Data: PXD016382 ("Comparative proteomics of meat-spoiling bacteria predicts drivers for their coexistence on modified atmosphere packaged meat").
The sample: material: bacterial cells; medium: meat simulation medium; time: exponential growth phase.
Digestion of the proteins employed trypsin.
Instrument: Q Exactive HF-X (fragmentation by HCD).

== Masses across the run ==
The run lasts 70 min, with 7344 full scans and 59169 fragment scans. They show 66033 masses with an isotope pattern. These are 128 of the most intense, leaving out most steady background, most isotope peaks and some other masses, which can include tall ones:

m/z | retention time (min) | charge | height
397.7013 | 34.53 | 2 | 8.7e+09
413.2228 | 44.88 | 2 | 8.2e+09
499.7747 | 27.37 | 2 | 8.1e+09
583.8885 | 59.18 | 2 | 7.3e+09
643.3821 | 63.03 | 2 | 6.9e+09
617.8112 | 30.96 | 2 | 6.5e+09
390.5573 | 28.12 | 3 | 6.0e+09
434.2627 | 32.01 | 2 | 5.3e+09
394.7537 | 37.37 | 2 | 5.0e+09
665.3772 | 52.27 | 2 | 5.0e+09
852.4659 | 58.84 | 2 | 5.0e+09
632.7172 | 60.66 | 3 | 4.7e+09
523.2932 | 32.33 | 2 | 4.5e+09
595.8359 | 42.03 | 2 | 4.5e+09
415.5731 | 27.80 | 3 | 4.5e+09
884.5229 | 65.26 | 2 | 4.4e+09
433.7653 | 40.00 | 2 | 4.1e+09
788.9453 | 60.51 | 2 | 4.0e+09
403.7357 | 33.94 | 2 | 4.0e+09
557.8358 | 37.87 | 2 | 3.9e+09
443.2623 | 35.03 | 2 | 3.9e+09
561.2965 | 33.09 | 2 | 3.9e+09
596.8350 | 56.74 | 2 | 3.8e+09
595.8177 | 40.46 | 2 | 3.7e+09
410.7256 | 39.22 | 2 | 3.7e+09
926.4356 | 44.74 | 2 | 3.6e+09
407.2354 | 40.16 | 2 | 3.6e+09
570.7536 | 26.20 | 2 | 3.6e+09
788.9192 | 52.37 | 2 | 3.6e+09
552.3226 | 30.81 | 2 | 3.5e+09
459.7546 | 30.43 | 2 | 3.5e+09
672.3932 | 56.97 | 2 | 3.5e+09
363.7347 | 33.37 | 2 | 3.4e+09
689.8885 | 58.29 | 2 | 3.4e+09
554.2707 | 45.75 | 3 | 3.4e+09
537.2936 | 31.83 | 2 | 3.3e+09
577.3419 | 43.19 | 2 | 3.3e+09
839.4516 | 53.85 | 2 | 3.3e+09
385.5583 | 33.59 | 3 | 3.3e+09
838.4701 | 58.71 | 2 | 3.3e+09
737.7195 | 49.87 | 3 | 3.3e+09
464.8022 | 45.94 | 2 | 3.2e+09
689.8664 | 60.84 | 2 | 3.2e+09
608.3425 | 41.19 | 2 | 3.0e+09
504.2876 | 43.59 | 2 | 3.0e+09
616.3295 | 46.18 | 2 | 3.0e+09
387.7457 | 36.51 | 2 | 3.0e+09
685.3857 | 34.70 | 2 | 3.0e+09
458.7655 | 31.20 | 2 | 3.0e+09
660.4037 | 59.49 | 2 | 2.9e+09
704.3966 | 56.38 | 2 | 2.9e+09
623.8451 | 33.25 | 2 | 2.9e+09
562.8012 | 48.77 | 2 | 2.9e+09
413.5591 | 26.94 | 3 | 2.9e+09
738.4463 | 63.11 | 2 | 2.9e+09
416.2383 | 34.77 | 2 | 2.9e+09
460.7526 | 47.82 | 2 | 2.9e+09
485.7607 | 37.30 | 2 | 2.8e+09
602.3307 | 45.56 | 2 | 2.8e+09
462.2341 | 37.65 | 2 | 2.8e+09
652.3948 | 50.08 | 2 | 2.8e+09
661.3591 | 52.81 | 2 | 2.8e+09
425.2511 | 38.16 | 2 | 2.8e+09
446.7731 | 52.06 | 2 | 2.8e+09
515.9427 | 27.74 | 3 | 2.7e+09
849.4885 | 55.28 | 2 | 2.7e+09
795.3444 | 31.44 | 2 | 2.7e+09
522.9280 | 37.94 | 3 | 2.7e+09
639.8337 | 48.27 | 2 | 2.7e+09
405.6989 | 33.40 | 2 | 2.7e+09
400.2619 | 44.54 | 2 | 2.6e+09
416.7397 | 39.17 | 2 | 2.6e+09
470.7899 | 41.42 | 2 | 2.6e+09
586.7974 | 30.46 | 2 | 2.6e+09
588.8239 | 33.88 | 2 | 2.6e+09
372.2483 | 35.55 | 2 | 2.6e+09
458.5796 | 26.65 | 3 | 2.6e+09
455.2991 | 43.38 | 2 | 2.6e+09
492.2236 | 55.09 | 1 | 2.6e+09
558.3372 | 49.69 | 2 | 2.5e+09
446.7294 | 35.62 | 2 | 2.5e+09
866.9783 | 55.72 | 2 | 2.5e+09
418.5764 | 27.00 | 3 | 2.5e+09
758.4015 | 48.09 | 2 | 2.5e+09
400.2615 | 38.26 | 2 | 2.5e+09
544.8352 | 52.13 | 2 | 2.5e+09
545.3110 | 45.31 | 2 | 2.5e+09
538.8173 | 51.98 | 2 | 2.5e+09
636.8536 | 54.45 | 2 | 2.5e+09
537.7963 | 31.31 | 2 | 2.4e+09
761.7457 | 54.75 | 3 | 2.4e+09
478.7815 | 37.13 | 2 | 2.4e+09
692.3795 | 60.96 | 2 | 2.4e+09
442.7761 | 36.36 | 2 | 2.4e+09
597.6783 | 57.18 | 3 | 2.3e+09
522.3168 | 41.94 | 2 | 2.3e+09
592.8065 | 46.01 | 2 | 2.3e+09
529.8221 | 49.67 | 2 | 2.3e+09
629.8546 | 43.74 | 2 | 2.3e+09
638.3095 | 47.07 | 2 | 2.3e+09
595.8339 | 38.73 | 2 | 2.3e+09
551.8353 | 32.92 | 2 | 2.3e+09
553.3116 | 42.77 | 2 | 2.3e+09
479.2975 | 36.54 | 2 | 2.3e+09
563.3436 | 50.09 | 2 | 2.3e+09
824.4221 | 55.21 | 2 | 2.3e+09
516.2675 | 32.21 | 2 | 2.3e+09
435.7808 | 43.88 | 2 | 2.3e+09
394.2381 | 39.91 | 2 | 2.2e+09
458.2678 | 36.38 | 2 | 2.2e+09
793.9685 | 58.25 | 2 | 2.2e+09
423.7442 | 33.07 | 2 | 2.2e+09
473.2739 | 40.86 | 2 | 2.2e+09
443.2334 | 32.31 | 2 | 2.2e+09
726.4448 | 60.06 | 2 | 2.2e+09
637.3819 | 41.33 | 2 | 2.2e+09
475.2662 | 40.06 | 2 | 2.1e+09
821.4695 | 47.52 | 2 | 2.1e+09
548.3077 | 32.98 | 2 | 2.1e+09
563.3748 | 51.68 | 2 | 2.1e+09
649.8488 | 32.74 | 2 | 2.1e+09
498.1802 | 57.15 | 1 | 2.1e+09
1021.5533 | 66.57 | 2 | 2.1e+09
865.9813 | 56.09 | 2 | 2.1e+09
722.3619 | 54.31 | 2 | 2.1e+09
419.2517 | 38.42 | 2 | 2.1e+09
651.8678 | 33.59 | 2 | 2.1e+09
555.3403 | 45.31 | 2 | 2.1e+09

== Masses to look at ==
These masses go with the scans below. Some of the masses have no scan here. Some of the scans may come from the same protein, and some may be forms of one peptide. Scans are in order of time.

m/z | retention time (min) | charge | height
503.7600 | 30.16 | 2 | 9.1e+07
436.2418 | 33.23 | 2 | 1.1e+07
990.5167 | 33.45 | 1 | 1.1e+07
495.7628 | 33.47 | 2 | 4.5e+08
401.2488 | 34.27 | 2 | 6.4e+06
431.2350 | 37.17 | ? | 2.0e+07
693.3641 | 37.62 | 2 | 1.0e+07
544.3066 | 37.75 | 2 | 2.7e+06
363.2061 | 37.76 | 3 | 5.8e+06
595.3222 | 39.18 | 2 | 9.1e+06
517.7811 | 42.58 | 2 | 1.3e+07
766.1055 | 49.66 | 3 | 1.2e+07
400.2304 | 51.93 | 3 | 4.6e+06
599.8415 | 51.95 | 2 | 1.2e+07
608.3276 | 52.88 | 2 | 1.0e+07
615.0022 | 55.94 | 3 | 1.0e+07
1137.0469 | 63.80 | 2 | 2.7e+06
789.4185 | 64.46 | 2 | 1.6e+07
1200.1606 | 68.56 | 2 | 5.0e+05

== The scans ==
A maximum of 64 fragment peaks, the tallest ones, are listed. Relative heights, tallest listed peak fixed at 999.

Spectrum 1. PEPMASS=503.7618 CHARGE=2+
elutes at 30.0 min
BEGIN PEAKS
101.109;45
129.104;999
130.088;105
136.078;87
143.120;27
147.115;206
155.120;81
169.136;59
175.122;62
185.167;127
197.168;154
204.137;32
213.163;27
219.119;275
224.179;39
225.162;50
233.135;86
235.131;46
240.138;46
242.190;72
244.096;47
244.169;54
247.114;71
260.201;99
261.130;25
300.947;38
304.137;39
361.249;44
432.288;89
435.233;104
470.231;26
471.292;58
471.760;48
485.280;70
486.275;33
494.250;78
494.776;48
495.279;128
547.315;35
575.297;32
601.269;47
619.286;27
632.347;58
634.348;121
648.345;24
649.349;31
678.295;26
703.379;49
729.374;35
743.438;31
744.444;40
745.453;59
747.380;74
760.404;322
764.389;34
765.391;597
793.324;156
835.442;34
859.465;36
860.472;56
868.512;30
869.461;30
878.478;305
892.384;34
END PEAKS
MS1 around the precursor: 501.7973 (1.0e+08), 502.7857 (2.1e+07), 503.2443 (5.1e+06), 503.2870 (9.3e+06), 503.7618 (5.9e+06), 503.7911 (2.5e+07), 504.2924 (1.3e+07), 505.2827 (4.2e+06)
Best candidate: M[+15.9949]VGAEGALSR
Certainty: 0.99
From: Ribosome-recycling factor (frr, A0A1D2L3J1)
Peak labels: 175.122 y1 | 219.119 a2 | 240.138 b3-CH4SO | 247.114 b2 | 304.137 b3 | 471.760 p-CH4SO++ | 485.280 y5-H2O | 486.275 y5-NH3 | 632.347 y6 | 703.379 y7 | 760.404 y8 | 859.465 y9
Probably mixed in: KIMSDATLK [z=2] - 147.115 y1 | 242.190 b2 | 260.201 y2 | 361.249 y3 | 432.288 y4 | 547.315 y5 | 575.297 b5 | 634.348 y6 | 747.380 b7 | 765.391 y7 | 878.478 y8

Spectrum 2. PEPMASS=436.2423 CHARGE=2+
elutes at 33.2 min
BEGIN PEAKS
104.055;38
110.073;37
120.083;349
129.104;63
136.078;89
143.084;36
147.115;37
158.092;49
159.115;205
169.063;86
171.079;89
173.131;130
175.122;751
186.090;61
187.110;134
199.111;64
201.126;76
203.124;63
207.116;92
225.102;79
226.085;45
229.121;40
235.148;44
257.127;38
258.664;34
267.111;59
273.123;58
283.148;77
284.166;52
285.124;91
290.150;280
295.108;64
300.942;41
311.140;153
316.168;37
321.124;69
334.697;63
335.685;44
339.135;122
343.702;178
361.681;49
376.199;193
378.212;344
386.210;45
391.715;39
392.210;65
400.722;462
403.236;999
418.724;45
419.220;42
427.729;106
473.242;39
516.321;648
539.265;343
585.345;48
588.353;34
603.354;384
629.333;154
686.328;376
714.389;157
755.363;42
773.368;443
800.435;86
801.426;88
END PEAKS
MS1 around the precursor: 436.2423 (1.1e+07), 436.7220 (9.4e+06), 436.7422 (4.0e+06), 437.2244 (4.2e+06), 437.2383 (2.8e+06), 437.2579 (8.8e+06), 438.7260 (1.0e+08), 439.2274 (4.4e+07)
Best candidate: ANT[-18.0106]SILDR
Certainty: 0.90
From: Ribosome-recycling factor (frr, A0A1D2L3J1)
Peak labels: 143.084 T[-18.0106]S-CO internal | 158.092 a2 | 169.063 b2-NH3 | 171.079 T[-18.0106]S internal | 173.131 SI-CO internal | 175.122 y1 | 186.090 b2 | 201.126 SI internal | 229.121 LD internal | 258.664 y4++ | 267.111 NT[-18.0106]S-H2O internal | 273.123 y2-NH3 | 284.166 T[-18.0106]SI internal | 285.124 NT[-18.0106]S internal | 290.150 y2 | 334.697 y6-H2O++ | 339.135 b4-NH3 | 343.702 y6++ | 386.210 y3-NH3 | 391.715 y7-H2O++ | 392.210 y7-NH3++ | 400.722 y7++ | 403.236 y3 | 427.729 p-NH3++ | 516.321 y4 | 585.345 y5-H2O | 603.354 y5 | 800.435 y7

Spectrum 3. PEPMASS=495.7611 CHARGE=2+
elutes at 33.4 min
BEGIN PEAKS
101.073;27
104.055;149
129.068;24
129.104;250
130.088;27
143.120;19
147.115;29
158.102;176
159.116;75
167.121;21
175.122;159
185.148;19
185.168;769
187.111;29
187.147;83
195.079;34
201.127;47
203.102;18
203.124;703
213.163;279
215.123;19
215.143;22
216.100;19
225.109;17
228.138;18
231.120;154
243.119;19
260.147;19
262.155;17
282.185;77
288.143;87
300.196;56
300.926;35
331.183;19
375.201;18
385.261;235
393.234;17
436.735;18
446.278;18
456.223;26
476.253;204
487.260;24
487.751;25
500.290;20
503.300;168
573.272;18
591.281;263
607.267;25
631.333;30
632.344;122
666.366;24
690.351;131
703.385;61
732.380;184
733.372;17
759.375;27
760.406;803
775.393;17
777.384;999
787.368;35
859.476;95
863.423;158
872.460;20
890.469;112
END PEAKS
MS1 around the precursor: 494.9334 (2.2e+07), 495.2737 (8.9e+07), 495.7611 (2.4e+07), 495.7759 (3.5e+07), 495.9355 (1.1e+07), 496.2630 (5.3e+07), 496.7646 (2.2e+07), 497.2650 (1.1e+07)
Compared with scan 1, this peptide measures about 16.00 Da lighter. Shared peaks include that scan's y1, y6, y7, y8 and y9. Shifted by that mass: that scan's b2 to 231.120, b3 to 288.143.
Best candidate: MVGAEGALSR
Certainty: 0.99
From: Ribosome-recycling factor (frr, A0A1D2L3J1)
Peak labels: 104.055 imm. M | 175.122 y1 | 203.124 a2 | 228.138 VGA internal | 231.120 b2 | 260.147 a3 | 262.155 y2 | 288.143 b3 | 446.278 y4 | 503.300 y5 | 632.344 y6 | 703.385 y7 | 760.406 y8 | 859.476 y9
Probably mixed in: VLSVDTAER [z=2] - 213.163 b2 | 300.196 b3 | 476.253 y4 | 591.281 y5 | 690.351 y6 | 777.384 y7 | 890.469 y8

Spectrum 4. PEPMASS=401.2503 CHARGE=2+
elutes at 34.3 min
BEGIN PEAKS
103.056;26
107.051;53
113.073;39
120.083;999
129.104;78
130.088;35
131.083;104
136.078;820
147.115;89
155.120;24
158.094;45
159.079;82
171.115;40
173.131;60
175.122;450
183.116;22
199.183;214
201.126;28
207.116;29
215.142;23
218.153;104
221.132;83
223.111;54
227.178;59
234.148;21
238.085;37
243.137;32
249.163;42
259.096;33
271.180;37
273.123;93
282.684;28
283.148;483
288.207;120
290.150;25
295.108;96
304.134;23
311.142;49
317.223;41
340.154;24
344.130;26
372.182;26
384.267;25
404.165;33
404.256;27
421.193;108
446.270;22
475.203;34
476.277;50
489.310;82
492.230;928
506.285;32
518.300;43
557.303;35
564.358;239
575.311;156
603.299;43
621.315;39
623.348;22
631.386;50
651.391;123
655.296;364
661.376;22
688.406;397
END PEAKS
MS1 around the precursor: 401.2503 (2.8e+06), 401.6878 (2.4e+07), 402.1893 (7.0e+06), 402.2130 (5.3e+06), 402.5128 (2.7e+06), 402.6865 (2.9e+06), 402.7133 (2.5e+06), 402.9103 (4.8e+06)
Best candidate: IGLNTGVK
Certainty: 0.90
From: Penicillin-binding protein (CNY62_03345, A0A1D2LJQ6)
Peak labels: 129.104 y1-H2O | 130.088 y1-NH3 | 147.115 y1 | 171.115 b2 | 404.256 y4 | 518.300 y5 | 631.386 y6 | 688.406 y7

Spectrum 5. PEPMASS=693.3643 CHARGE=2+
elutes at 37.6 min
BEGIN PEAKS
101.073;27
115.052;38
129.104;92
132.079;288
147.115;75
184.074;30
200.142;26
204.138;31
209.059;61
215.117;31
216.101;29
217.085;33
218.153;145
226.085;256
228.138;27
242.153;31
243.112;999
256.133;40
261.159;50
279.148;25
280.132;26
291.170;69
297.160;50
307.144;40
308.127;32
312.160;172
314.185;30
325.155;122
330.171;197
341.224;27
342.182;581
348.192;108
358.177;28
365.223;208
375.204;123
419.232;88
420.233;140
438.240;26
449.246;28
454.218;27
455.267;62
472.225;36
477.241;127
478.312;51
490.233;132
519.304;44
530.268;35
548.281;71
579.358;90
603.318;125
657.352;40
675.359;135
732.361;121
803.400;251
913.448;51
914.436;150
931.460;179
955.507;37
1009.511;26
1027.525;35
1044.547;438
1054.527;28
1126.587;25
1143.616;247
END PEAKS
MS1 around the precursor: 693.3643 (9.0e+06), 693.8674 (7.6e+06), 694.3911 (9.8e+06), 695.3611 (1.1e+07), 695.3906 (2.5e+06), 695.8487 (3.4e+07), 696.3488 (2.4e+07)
Best candidate: NQVLQAELDNNK
Certainty: 0.99
From: Penicillin-binding protein (CNY62_03345, A0A1D2LJQ6)
Peak labels: 101.073 imm. Q | 129.104 y1-H2O | 147.115 y1 | 200.142 QV-CO internal | 215.117 a2 | 226.085 b2-NH3 | 228.138 QV internal | 242.153 LQ internal | 243.112 b2 | 261.159 y2 | 314.185 a3 | 325.155 b3-NH3 | 341.224 QVL internal | 342.182 b3 | 358.177 y3-NH3 | 375.204 y3 | 438.240 b4-NH3 | 455.267 b4 | 472.225 y4-H2O | 490.233 y4 | 603.318 y5 | 732.361 y6 | 803.400 y7 | 913.448 y8-H2O | 914.436 y8-NH3 | 931.460 y8 | 1027.525 y9-NH3 | 1044.547 y9 | 1126.587 y10-NH3 | 1143.616 y10

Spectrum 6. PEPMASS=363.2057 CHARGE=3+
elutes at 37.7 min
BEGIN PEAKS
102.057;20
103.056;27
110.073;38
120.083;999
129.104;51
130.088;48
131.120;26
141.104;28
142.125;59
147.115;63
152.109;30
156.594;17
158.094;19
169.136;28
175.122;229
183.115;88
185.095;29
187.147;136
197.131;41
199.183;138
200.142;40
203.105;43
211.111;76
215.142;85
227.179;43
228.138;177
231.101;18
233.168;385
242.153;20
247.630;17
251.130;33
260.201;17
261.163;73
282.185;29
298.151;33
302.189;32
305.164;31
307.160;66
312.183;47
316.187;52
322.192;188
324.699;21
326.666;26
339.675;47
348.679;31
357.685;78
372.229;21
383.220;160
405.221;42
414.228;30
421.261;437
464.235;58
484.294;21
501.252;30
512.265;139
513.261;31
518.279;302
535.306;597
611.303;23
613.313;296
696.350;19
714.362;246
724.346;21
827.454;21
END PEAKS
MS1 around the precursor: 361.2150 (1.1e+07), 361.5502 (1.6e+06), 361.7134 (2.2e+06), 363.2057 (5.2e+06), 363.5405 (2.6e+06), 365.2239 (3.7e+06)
Best candidate: FLLTTEAHR
Certainty: 0.99
From: Putative transcriptional regulator (NifA/NtrC family), LevR (BTBSAS_40058, A0A1D2KTN0)
Peak labels: 102.057 imm. E | 110.073 imm. H | 120.083 imm. F | 156.594 y2++ | 158.094 y1-NH3 | 175.122 y1 | 185.095 TT-H2O internal | 187.147 LT-CO internal | 197.131 LT-H2O internal | 199.183 LL-CO internal | 203.105 TT internal | 215.142 LT internal | 227.179 LL internal | 231.101 TE internal | 233.168 a2 | 247.630 y4-H2O++ | 261.163 b2 | 307.160 y5++ | 312.183 y2 | 348.679 y6-H2O++ | 357.685 y6++ | 383.220 y3 | 405.221 y7-H2O++ | 414.228 y7++ | 512.265 y4 | 613.313 y5 | 696.350 y6-H2O | 714.362 y6 | 827.454 y7

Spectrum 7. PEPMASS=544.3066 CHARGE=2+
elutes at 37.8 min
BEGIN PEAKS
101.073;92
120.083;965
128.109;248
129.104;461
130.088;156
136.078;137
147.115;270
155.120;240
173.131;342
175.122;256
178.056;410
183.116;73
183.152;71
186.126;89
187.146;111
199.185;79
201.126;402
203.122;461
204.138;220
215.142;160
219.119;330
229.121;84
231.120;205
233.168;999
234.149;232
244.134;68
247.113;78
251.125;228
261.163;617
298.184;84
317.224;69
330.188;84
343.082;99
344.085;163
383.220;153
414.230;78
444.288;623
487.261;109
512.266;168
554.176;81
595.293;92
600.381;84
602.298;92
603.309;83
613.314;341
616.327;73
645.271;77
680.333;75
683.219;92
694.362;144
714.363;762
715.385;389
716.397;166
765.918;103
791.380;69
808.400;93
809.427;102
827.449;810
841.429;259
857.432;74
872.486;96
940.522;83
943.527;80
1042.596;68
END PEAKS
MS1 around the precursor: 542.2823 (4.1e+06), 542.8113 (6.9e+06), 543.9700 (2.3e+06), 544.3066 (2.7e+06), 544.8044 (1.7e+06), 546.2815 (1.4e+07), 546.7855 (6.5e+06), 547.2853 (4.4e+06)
Same neutral mass as scan 6, in a different charge state and at about the same time. Shared peaks include that scan's b2, y1, y3, y4, y5, y6, y7 and y7++.
Best candidate: FLLTTEAHR
Certainty: 0.99
From: Putative transcriptional regulator (NifA/NtrC family), LevR (BTBSAS_40058, A0A1D2KTN0)
Peak labels: 120.083 imm. F | 175.122 y1 | 233.168 a2 | 261.163 b2 | 383.220 y3 | 414.230 y7++ | 512.266 y4 | 613.314 y5 | 714.363 y6 | 827.449 y7

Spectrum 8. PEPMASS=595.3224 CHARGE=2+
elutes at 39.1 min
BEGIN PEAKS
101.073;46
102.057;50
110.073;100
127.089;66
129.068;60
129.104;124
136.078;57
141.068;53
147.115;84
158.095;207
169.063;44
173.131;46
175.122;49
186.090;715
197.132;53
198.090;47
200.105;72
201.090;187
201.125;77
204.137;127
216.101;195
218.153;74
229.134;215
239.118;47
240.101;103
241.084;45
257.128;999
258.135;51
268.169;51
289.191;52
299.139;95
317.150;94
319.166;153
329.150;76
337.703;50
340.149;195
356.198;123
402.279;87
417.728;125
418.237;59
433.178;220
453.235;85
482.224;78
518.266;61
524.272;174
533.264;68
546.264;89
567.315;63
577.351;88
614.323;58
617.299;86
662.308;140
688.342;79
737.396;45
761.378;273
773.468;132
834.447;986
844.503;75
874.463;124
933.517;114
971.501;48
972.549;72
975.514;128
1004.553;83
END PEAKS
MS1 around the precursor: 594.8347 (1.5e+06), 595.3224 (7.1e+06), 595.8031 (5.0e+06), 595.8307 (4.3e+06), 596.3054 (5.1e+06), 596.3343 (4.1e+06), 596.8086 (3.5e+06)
Best candidate: NAAVPGYDIAAK
Certainty: 0.99
From: Penicillin-binding protein (CNY62_03345, A0A1D2LJQ6)
Peak labels: 129.104 y1-H2O | 136.078 imm. Y | 147.115 y1 | 158.095 a2 | 169.063 b2-NH3 | 186.090 b2 | 197.132 VP internal | 201.125 y2-NH3 | 218.153 y2 | 229.134 a3 | 239.118 b3-H2O | 240.101 b3-NH3 | 257.128 b3 | 268.169 AVP internal | 289.191 y3 | 356.198 b4 | 402.279 y4 | 417.728 y8++ | 433.178 PGYD internal | 546.264 PGYDI internal | 617.299 PGYDIA internal | 737.396 y7 | 834.447 y8 | 933.517 y9 | 1004.553 y10

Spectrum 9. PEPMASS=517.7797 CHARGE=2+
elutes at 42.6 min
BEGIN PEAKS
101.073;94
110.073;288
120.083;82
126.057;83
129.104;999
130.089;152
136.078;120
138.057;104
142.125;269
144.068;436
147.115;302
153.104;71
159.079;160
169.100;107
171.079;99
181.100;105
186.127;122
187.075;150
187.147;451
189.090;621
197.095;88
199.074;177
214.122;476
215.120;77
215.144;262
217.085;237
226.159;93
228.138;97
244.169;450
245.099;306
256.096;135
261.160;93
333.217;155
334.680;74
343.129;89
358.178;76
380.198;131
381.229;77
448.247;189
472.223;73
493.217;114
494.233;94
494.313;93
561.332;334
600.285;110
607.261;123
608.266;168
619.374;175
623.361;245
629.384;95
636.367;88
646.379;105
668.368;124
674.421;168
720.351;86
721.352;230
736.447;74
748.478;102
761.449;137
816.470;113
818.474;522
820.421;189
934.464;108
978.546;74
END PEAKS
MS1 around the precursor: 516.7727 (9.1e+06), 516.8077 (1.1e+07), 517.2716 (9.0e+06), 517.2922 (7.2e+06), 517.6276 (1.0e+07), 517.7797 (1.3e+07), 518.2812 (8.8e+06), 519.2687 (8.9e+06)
Best candidate: DTGSIIDSVK
Certainty: 0.99
From: Penicillin-binding protein (CNY62_03345, A0A1D2LJQ6)
Peak labels: 129.104 y1-H2O | 130.089 y1-NH3 | 147.115 y1 | 189.090 a2 | 199.074 b2-H2O | 217.085 b2 | 256.096 b3-H2O | 333.217 y3 | 343.129 b4-H2O | 381.229 y7++ | 448.247 y4 | 561.332 y5 | 674.421 y6 | 761.449 y7 | 818.474 y8

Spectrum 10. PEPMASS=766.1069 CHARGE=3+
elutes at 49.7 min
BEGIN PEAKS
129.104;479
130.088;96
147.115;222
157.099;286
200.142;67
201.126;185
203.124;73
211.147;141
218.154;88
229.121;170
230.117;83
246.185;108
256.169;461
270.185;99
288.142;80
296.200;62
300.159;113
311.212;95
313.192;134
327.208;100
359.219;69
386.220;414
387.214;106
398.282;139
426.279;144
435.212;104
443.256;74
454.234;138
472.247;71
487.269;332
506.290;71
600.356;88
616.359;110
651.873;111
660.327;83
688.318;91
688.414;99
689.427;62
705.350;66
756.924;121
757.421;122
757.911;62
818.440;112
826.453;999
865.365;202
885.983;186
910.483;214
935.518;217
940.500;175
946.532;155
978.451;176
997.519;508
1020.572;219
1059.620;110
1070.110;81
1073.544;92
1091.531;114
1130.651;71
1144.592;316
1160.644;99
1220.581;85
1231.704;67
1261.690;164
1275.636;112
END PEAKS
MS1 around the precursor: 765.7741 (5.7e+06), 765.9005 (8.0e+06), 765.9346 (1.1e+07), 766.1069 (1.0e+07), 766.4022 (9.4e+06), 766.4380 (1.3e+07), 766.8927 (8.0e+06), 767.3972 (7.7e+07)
Best candidate: GVVGLVTTGHITGGGSTLTQQLAK as its M+1 isotope
Certainty: 0.90
From: Penicillin-binding protein (CNY62_03345, A0A1D2LJQ6)
Peak labels: 129.104 a2 | 130.088 y1-NH3 | 147.115 y1 | 157.099 b2 | 200.142 y2-H2O | 201.126 y2-NH3 | 218.154 y2 | 230.117 TQ internal | 256.169 b3 | 270.185 VGL internal | 313.192 b4 | 398.282 a5 | 426.279 b5 | 616.359 b14-H2O++ | 688.414 y6 | 826.453 y17-H2O++ | 885.983 y18++ | 935.518 y19++ | 1020.572 y21++ | 1070.110 y22++ | 1160.644 y12 | 1231.704 b14-H2O | 1261.690 y13

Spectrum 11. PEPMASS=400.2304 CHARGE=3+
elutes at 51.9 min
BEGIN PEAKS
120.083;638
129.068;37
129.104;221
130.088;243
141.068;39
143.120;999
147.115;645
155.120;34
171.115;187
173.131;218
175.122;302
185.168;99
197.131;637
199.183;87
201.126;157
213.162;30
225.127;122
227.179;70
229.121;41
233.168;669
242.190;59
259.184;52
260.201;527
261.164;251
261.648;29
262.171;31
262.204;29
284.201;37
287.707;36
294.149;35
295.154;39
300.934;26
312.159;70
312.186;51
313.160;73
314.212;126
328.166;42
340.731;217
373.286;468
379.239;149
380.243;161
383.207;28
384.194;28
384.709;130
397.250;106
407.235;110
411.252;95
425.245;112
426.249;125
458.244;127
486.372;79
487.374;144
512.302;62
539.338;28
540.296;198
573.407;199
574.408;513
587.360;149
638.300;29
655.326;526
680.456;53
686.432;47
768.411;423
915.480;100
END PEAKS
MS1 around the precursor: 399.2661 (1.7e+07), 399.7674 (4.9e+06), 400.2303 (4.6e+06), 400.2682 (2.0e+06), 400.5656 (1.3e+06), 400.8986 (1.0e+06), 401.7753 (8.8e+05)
Best candidate: GILFLDEVHR
Certainty: 0.99
From: Putative transcriptional regulator (NifA/NtrC family), LevR (BTBSAS_40058, A0A1D2KTN0)
Peak labels: 120.083 imm. F | 143.120 a2 | 171.115 b2 | 175.122 y1 | 261.648 y4-H2O++ | 284.201 b3 | 295.154 y2-NH3 | 328.166 y5++ | 384.709 y6++ | 411.252 y3 | 458.244 y7++ | 540.296 y4 | 638.300 y5-NH3 | 655.326 y5 | 768.411 y6 | 915.480 y7

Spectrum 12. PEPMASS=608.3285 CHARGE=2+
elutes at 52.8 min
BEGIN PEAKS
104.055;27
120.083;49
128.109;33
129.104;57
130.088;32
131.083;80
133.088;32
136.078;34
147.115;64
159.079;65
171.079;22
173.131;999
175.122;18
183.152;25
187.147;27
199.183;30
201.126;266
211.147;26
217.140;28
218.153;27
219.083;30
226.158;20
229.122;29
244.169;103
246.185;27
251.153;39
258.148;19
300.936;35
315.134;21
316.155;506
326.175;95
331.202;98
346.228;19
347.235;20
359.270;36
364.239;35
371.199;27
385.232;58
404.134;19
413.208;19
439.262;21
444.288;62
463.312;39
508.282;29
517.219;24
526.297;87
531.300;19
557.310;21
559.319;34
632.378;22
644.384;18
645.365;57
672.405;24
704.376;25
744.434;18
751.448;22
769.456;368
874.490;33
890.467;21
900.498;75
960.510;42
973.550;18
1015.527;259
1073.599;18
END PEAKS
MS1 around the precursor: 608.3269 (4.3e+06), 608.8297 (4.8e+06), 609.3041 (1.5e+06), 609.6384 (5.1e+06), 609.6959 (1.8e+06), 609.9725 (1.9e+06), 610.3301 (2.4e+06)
Best candidate: SIDMPLDLSPK
Certainty: 0.99
From: Putative transcriptional regulator (NifA/NtrC family), LevR (BTBSAS_40058, A0A1D2KTN0)
Peak labels: 104.055 imm. M | 129.104 y1-H2O | 130.088 y1-NH3 | 147.115 y1 | 173.131 a2 | 183.152 PL-CO internal | 201.126 b2 | 211.147 PL internal | 226.158 y2-H2O | 229.122 ID internal | 244.169 y2 | 316.155 b3 | 326.175 PLD internal | 331.202 y3 | 385.232 y7++ | 413.208 DLSP internal | 439.262 PLDL internal | 444.288 y4 | 526.297 PLDLS internal | 559.319 y5 | 672.405 y6 | 751.448 y7-H2O | 769.456 y7 | 900.498 y8 | 1015.527 y9

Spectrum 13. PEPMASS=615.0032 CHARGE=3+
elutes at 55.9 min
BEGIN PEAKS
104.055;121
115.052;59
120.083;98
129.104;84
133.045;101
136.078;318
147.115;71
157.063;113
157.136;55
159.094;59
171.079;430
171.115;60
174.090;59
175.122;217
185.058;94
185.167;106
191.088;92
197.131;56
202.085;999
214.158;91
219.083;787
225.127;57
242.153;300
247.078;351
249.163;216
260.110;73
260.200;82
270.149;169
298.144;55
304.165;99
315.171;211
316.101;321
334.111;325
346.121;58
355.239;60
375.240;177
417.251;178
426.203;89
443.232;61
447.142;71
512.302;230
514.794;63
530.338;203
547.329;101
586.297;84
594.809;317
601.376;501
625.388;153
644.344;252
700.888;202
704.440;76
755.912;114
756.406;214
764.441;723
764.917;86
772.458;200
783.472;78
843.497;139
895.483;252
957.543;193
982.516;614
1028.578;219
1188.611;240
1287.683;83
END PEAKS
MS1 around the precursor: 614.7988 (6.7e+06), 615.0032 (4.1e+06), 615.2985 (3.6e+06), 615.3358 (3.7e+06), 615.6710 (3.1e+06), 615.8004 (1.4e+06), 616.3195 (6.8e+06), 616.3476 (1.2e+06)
Best candidate: SNIQLVC[+57.0215]ANAFLHSLR
Certainty: 0.99
From: Putative transcriptional regulator (NifA/NtrC family), LevR (BTBSAS_40058, A0A1D2KTN0)
Peak labels: 120.083 imm. F | 133.045 imm. C(cam) | 174.090 a2 | 175.122 y1 | 185.058 b2-NH3 | 202.085 b2 | 298.144 b3-NH3 | 315.171 b3 | 346.121 C[+57.0215]AN internal | 355.239 IQL internal | 375.240 y3 | 426.203 b4-NH3 | 443.232 b4 | 512.302 y4 | 514.794 y9++ | 586.297 y10-NH3++ | 594.809 y10++ | 625.388 y5 | 644.344 y11++ | 700.888 y12++ | 755.912 y13-H2O++ | 756.406 y13-NH3++ | 764.917 y13++ | 772.458 y6 | 843.497 y7 | 957.543 y8 | 1028.578 y9 | 1188.611 y10 | 1287.683 y11
Probably mixed in: DMSMYALIER [z=2] - 247.078 b2 | 304.165 y2 | 334.111 b3 | 417.251 y3 | 530.338 y4 | 601.376 y5 | 764.441 y6 | 895.483 y7 | 982.516 y8

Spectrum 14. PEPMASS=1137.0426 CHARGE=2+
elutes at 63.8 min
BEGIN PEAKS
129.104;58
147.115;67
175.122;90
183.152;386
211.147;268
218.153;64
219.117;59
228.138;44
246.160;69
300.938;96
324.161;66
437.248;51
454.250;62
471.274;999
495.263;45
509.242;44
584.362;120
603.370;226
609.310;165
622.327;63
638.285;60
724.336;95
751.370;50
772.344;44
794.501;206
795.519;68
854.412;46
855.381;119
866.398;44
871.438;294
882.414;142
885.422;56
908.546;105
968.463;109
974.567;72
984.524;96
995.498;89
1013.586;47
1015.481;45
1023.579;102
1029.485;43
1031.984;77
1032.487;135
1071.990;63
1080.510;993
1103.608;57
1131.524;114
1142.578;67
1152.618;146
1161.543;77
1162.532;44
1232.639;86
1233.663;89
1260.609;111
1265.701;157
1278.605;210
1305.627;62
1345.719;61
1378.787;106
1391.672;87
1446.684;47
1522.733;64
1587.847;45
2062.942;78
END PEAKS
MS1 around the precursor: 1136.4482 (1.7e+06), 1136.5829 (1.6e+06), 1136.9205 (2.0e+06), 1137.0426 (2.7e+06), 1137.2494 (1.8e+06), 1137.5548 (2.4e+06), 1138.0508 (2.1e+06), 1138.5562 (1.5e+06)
Best candidate: LPPEGQEMIFYLMDNGGYAK
Certainty: 0.90
From: Putative transcriptional regulator (NifA/NtrC family), LevR (BTBSAS_40058, A0A1D2KTN0)
Peak labels: 129.104 y1-H2O | 147.115 y1 | 183.152 a2 | 211.147 b2 | 218.153 y2 | 324.161 PPE internal | 437.248 b4 | 495.263 y5 | 509.242 PPEGQ internal | 609.310 y6 | 622.327 b6 | 638.285 PPEGQE internal | 724.336 y7 | 751.370 b7 | 855.381 y8 | 882.414 b8 | 968.463 y9 | 995.498 b9 | 1031.984 y18++ | 1032.487 y18++ 13C | 1071.990 y19-NH3++ | 1080.510 y19++ | 1131.524 y10 | 1142.578 b10 | 1260.609 y11-H2O | 1278.605 y11 | 1305.627 b11 | 1391.672 y12 | 1522.733 y13 | 2062.942 y18

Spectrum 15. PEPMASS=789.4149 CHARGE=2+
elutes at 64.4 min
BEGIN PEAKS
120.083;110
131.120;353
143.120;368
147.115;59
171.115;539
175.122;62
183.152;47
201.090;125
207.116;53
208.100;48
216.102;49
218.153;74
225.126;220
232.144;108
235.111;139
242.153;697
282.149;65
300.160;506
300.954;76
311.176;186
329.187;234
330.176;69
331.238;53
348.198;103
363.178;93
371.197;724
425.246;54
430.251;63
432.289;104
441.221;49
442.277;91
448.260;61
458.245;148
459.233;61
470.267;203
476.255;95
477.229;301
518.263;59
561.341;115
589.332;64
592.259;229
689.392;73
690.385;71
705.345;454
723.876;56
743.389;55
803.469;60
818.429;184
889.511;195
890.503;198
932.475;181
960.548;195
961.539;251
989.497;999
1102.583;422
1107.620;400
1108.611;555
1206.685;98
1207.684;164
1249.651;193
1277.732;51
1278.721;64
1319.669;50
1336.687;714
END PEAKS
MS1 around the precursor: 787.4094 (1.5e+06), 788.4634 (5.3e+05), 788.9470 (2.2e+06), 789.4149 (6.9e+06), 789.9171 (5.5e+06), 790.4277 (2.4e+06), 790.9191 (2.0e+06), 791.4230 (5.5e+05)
Best candidate: LQSFLGNILDNMGR
Certainty: 0.90
From: Putative transcriptional regulator (NifA/NtrC family), LevR (BTBSAS_40058, A0A1D2KTN0)
Peak labels: 120.083 imm. F | 175.122 y1 | 207.116 SF-CO internal | 216.102 QS internal | 225.126 b2-NH3 | 232.144 y2 | 235.111 SF internal | 242.153 b2 | 311.176 b3-H2O | 329.187 b3 | 348.198 SFL internal | 448.260 a4 | 458.245 b4-H2O | 459.233 b4-NH3 | 476.255 b4 | 477.229 y4 | 592.259 y5 | 705.345 y6 | 723.876 y13-H2O++ | 743.389 b7-NH3 | 818.429 y7 | 932.475 y8 | 989.497 y9 | 1102.583 y10 | 1249.651 y11 | 1319.669 y12-NH3 | 1336.687 y12
Probably mixed in: AVEAVFASIQETLAK [z=2] - 147.115 y1 | 171.115 b2 | 218.153 y2 | 300.160 b3 | 331.238 y3 | 371.197 b4 | 432.289 y4 | 470.267 b5 | 689.392 y6 | 889.511 y8 | 960.548 y9 | 1107.620 y10 | 1206.685 y11 | 1277.732 y12

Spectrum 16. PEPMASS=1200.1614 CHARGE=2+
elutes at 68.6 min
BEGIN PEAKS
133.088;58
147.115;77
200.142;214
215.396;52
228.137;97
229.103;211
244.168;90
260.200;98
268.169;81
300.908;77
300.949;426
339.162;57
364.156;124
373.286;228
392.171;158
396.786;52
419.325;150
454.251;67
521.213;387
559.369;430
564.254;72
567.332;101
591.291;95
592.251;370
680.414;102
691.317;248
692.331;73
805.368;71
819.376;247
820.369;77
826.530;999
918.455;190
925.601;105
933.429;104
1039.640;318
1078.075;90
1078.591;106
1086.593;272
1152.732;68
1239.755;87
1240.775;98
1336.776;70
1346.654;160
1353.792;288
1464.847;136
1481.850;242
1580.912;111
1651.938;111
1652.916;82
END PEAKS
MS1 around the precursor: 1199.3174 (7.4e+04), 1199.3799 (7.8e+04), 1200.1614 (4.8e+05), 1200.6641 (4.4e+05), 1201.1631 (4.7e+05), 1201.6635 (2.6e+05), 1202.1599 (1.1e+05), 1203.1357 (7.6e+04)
Best candidate: NIPMYEAVQNSINVPAVWLLK
Certainty: 0.99
From: Penicillin-binding protein (CNY62_03345, A0A1D2LJQ6)
Peak labels: 147.115 y1 | 200.142 a2 | 228.137 b2 | 229.103 PM internal | 260.200 y2 | 268.169 VPA internal | 364.156 YEA internal | 373.286 y3 | 392.171 PMY internal | 454.251 PAVW internal | 521.213 PMYE internal | 559.369 y4 | 567.332 PAVWL internal | 592.251 PMYEA internal | 691.317 PMYEAV internal | 819.376 b7 | 826.530 y7 | 918.455 b8 | 925.601 y8 | 1039.640 y9 | 1078.075 y19-NH3++ | 1086.593 y19++ | 1152.732 y10 | 1239.755 y11 | 1336.776 y12-NH3 | 1353.792 y12 | 1464.847 y13-NH3 | 1481.850 y13 | 1580.912 y14 | 1651.938 y15

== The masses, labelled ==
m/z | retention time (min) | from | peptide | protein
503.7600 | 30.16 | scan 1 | M[+15.9949]VGAEGALSR | frr
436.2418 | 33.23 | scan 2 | ANT[-18.0106]SILDR | frr
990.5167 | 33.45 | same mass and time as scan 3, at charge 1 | MVGAEGALSR | frr
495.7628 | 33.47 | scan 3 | MVGAEGALSR | frr
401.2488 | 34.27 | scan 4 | IGLNTGVK | Penicillin-binding protein (A0A1D2LJQ6)
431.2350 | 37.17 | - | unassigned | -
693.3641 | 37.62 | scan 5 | NQVLQAELDNNK | Penicillin-binding protein (A0A1D2LJQ6)
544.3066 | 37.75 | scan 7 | FLLTTEAHR | Putative transcriptional regulator (NifA/NtrC family), LevR (A0A1D2KTN0)
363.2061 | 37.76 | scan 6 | FLLTTEAHR | Putative transcriptional regulator (NifA/NtrC family), LevR (A0A1D2KTN0)
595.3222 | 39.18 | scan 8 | NAAVPGYDIAAK | Penicillin-binding protein (A0A1D2LJQ6)
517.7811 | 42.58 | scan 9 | DTGSIIDSVK | Penicillin-binding protein (A0A1D2LJQ6)
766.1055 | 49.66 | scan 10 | GVVGLVTTGHITGGGSTLTQQLAK as its M+1 isotope | Penicillin-binding protein (A0A1D2LJQ6)
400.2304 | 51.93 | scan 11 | GILFLDEVHR | Putative transcriptional regulator (NifA/NtrC family), LevR (A0A1D2KTN0)
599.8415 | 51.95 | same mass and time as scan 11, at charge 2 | GILFLDEVHR | Putative transcriptional regulator (NifA/NtrC family), LevR (A0A1D2KTN0)
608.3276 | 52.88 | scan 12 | SIDMPLDLSPK | Putative transcriptional regulator (NifA/NtrC family), LevR (A0A1D2KTN0)
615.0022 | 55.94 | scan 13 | SNIQLVC[+57.0215]ANAFLHSLR | Putative transcriptional regulator (NifA/NtrC family), LevR (A0A1D2KTN0)
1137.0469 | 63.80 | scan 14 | LPPEGQEMIFYLMDNGGYAK | Putative transcriptional regulator (NifA/NtrC family), LevR (A0A1D2KTN0)
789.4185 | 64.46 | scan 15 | LQSFLGNILDNMGR | Putative transcriptional regulator (NifA/NtrC family), LevR (A0A1D2KTN0)
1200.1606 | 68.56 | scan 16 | NIPMYEAVQNSINVPAVWLLK | Penicillin-binding protein (A0A1D2LJQ6)

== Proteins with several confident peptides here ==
- Scans 1, 2 and 3: 2 peptides of Ribosome-recycling factor (frr, A0A1D2L3J1). These scans cover residues 13-22 and 32-39 of its 185 residues.
- Scans 4, 5, 8, 9, 10 and 16: 6 peptides of Penicillin-binding protein (CNY62_03345, A0A1D2LJQ6). These scans cover residues 126-149, 245-256, 429-449, 451-458, 556-567 and 663-672 of its 699 residues.
- Scans 6, 7, 11, 12, 13, 14 and 15: 6 peptides of Putative transcriptional regulator (NifA/NtrC family), LevR (BTBSAS_40058, A0A1D2KTN0). These scans cover residues 217-246, 303-311, 340-355, 608-618 and 739-752 of its 943 residues.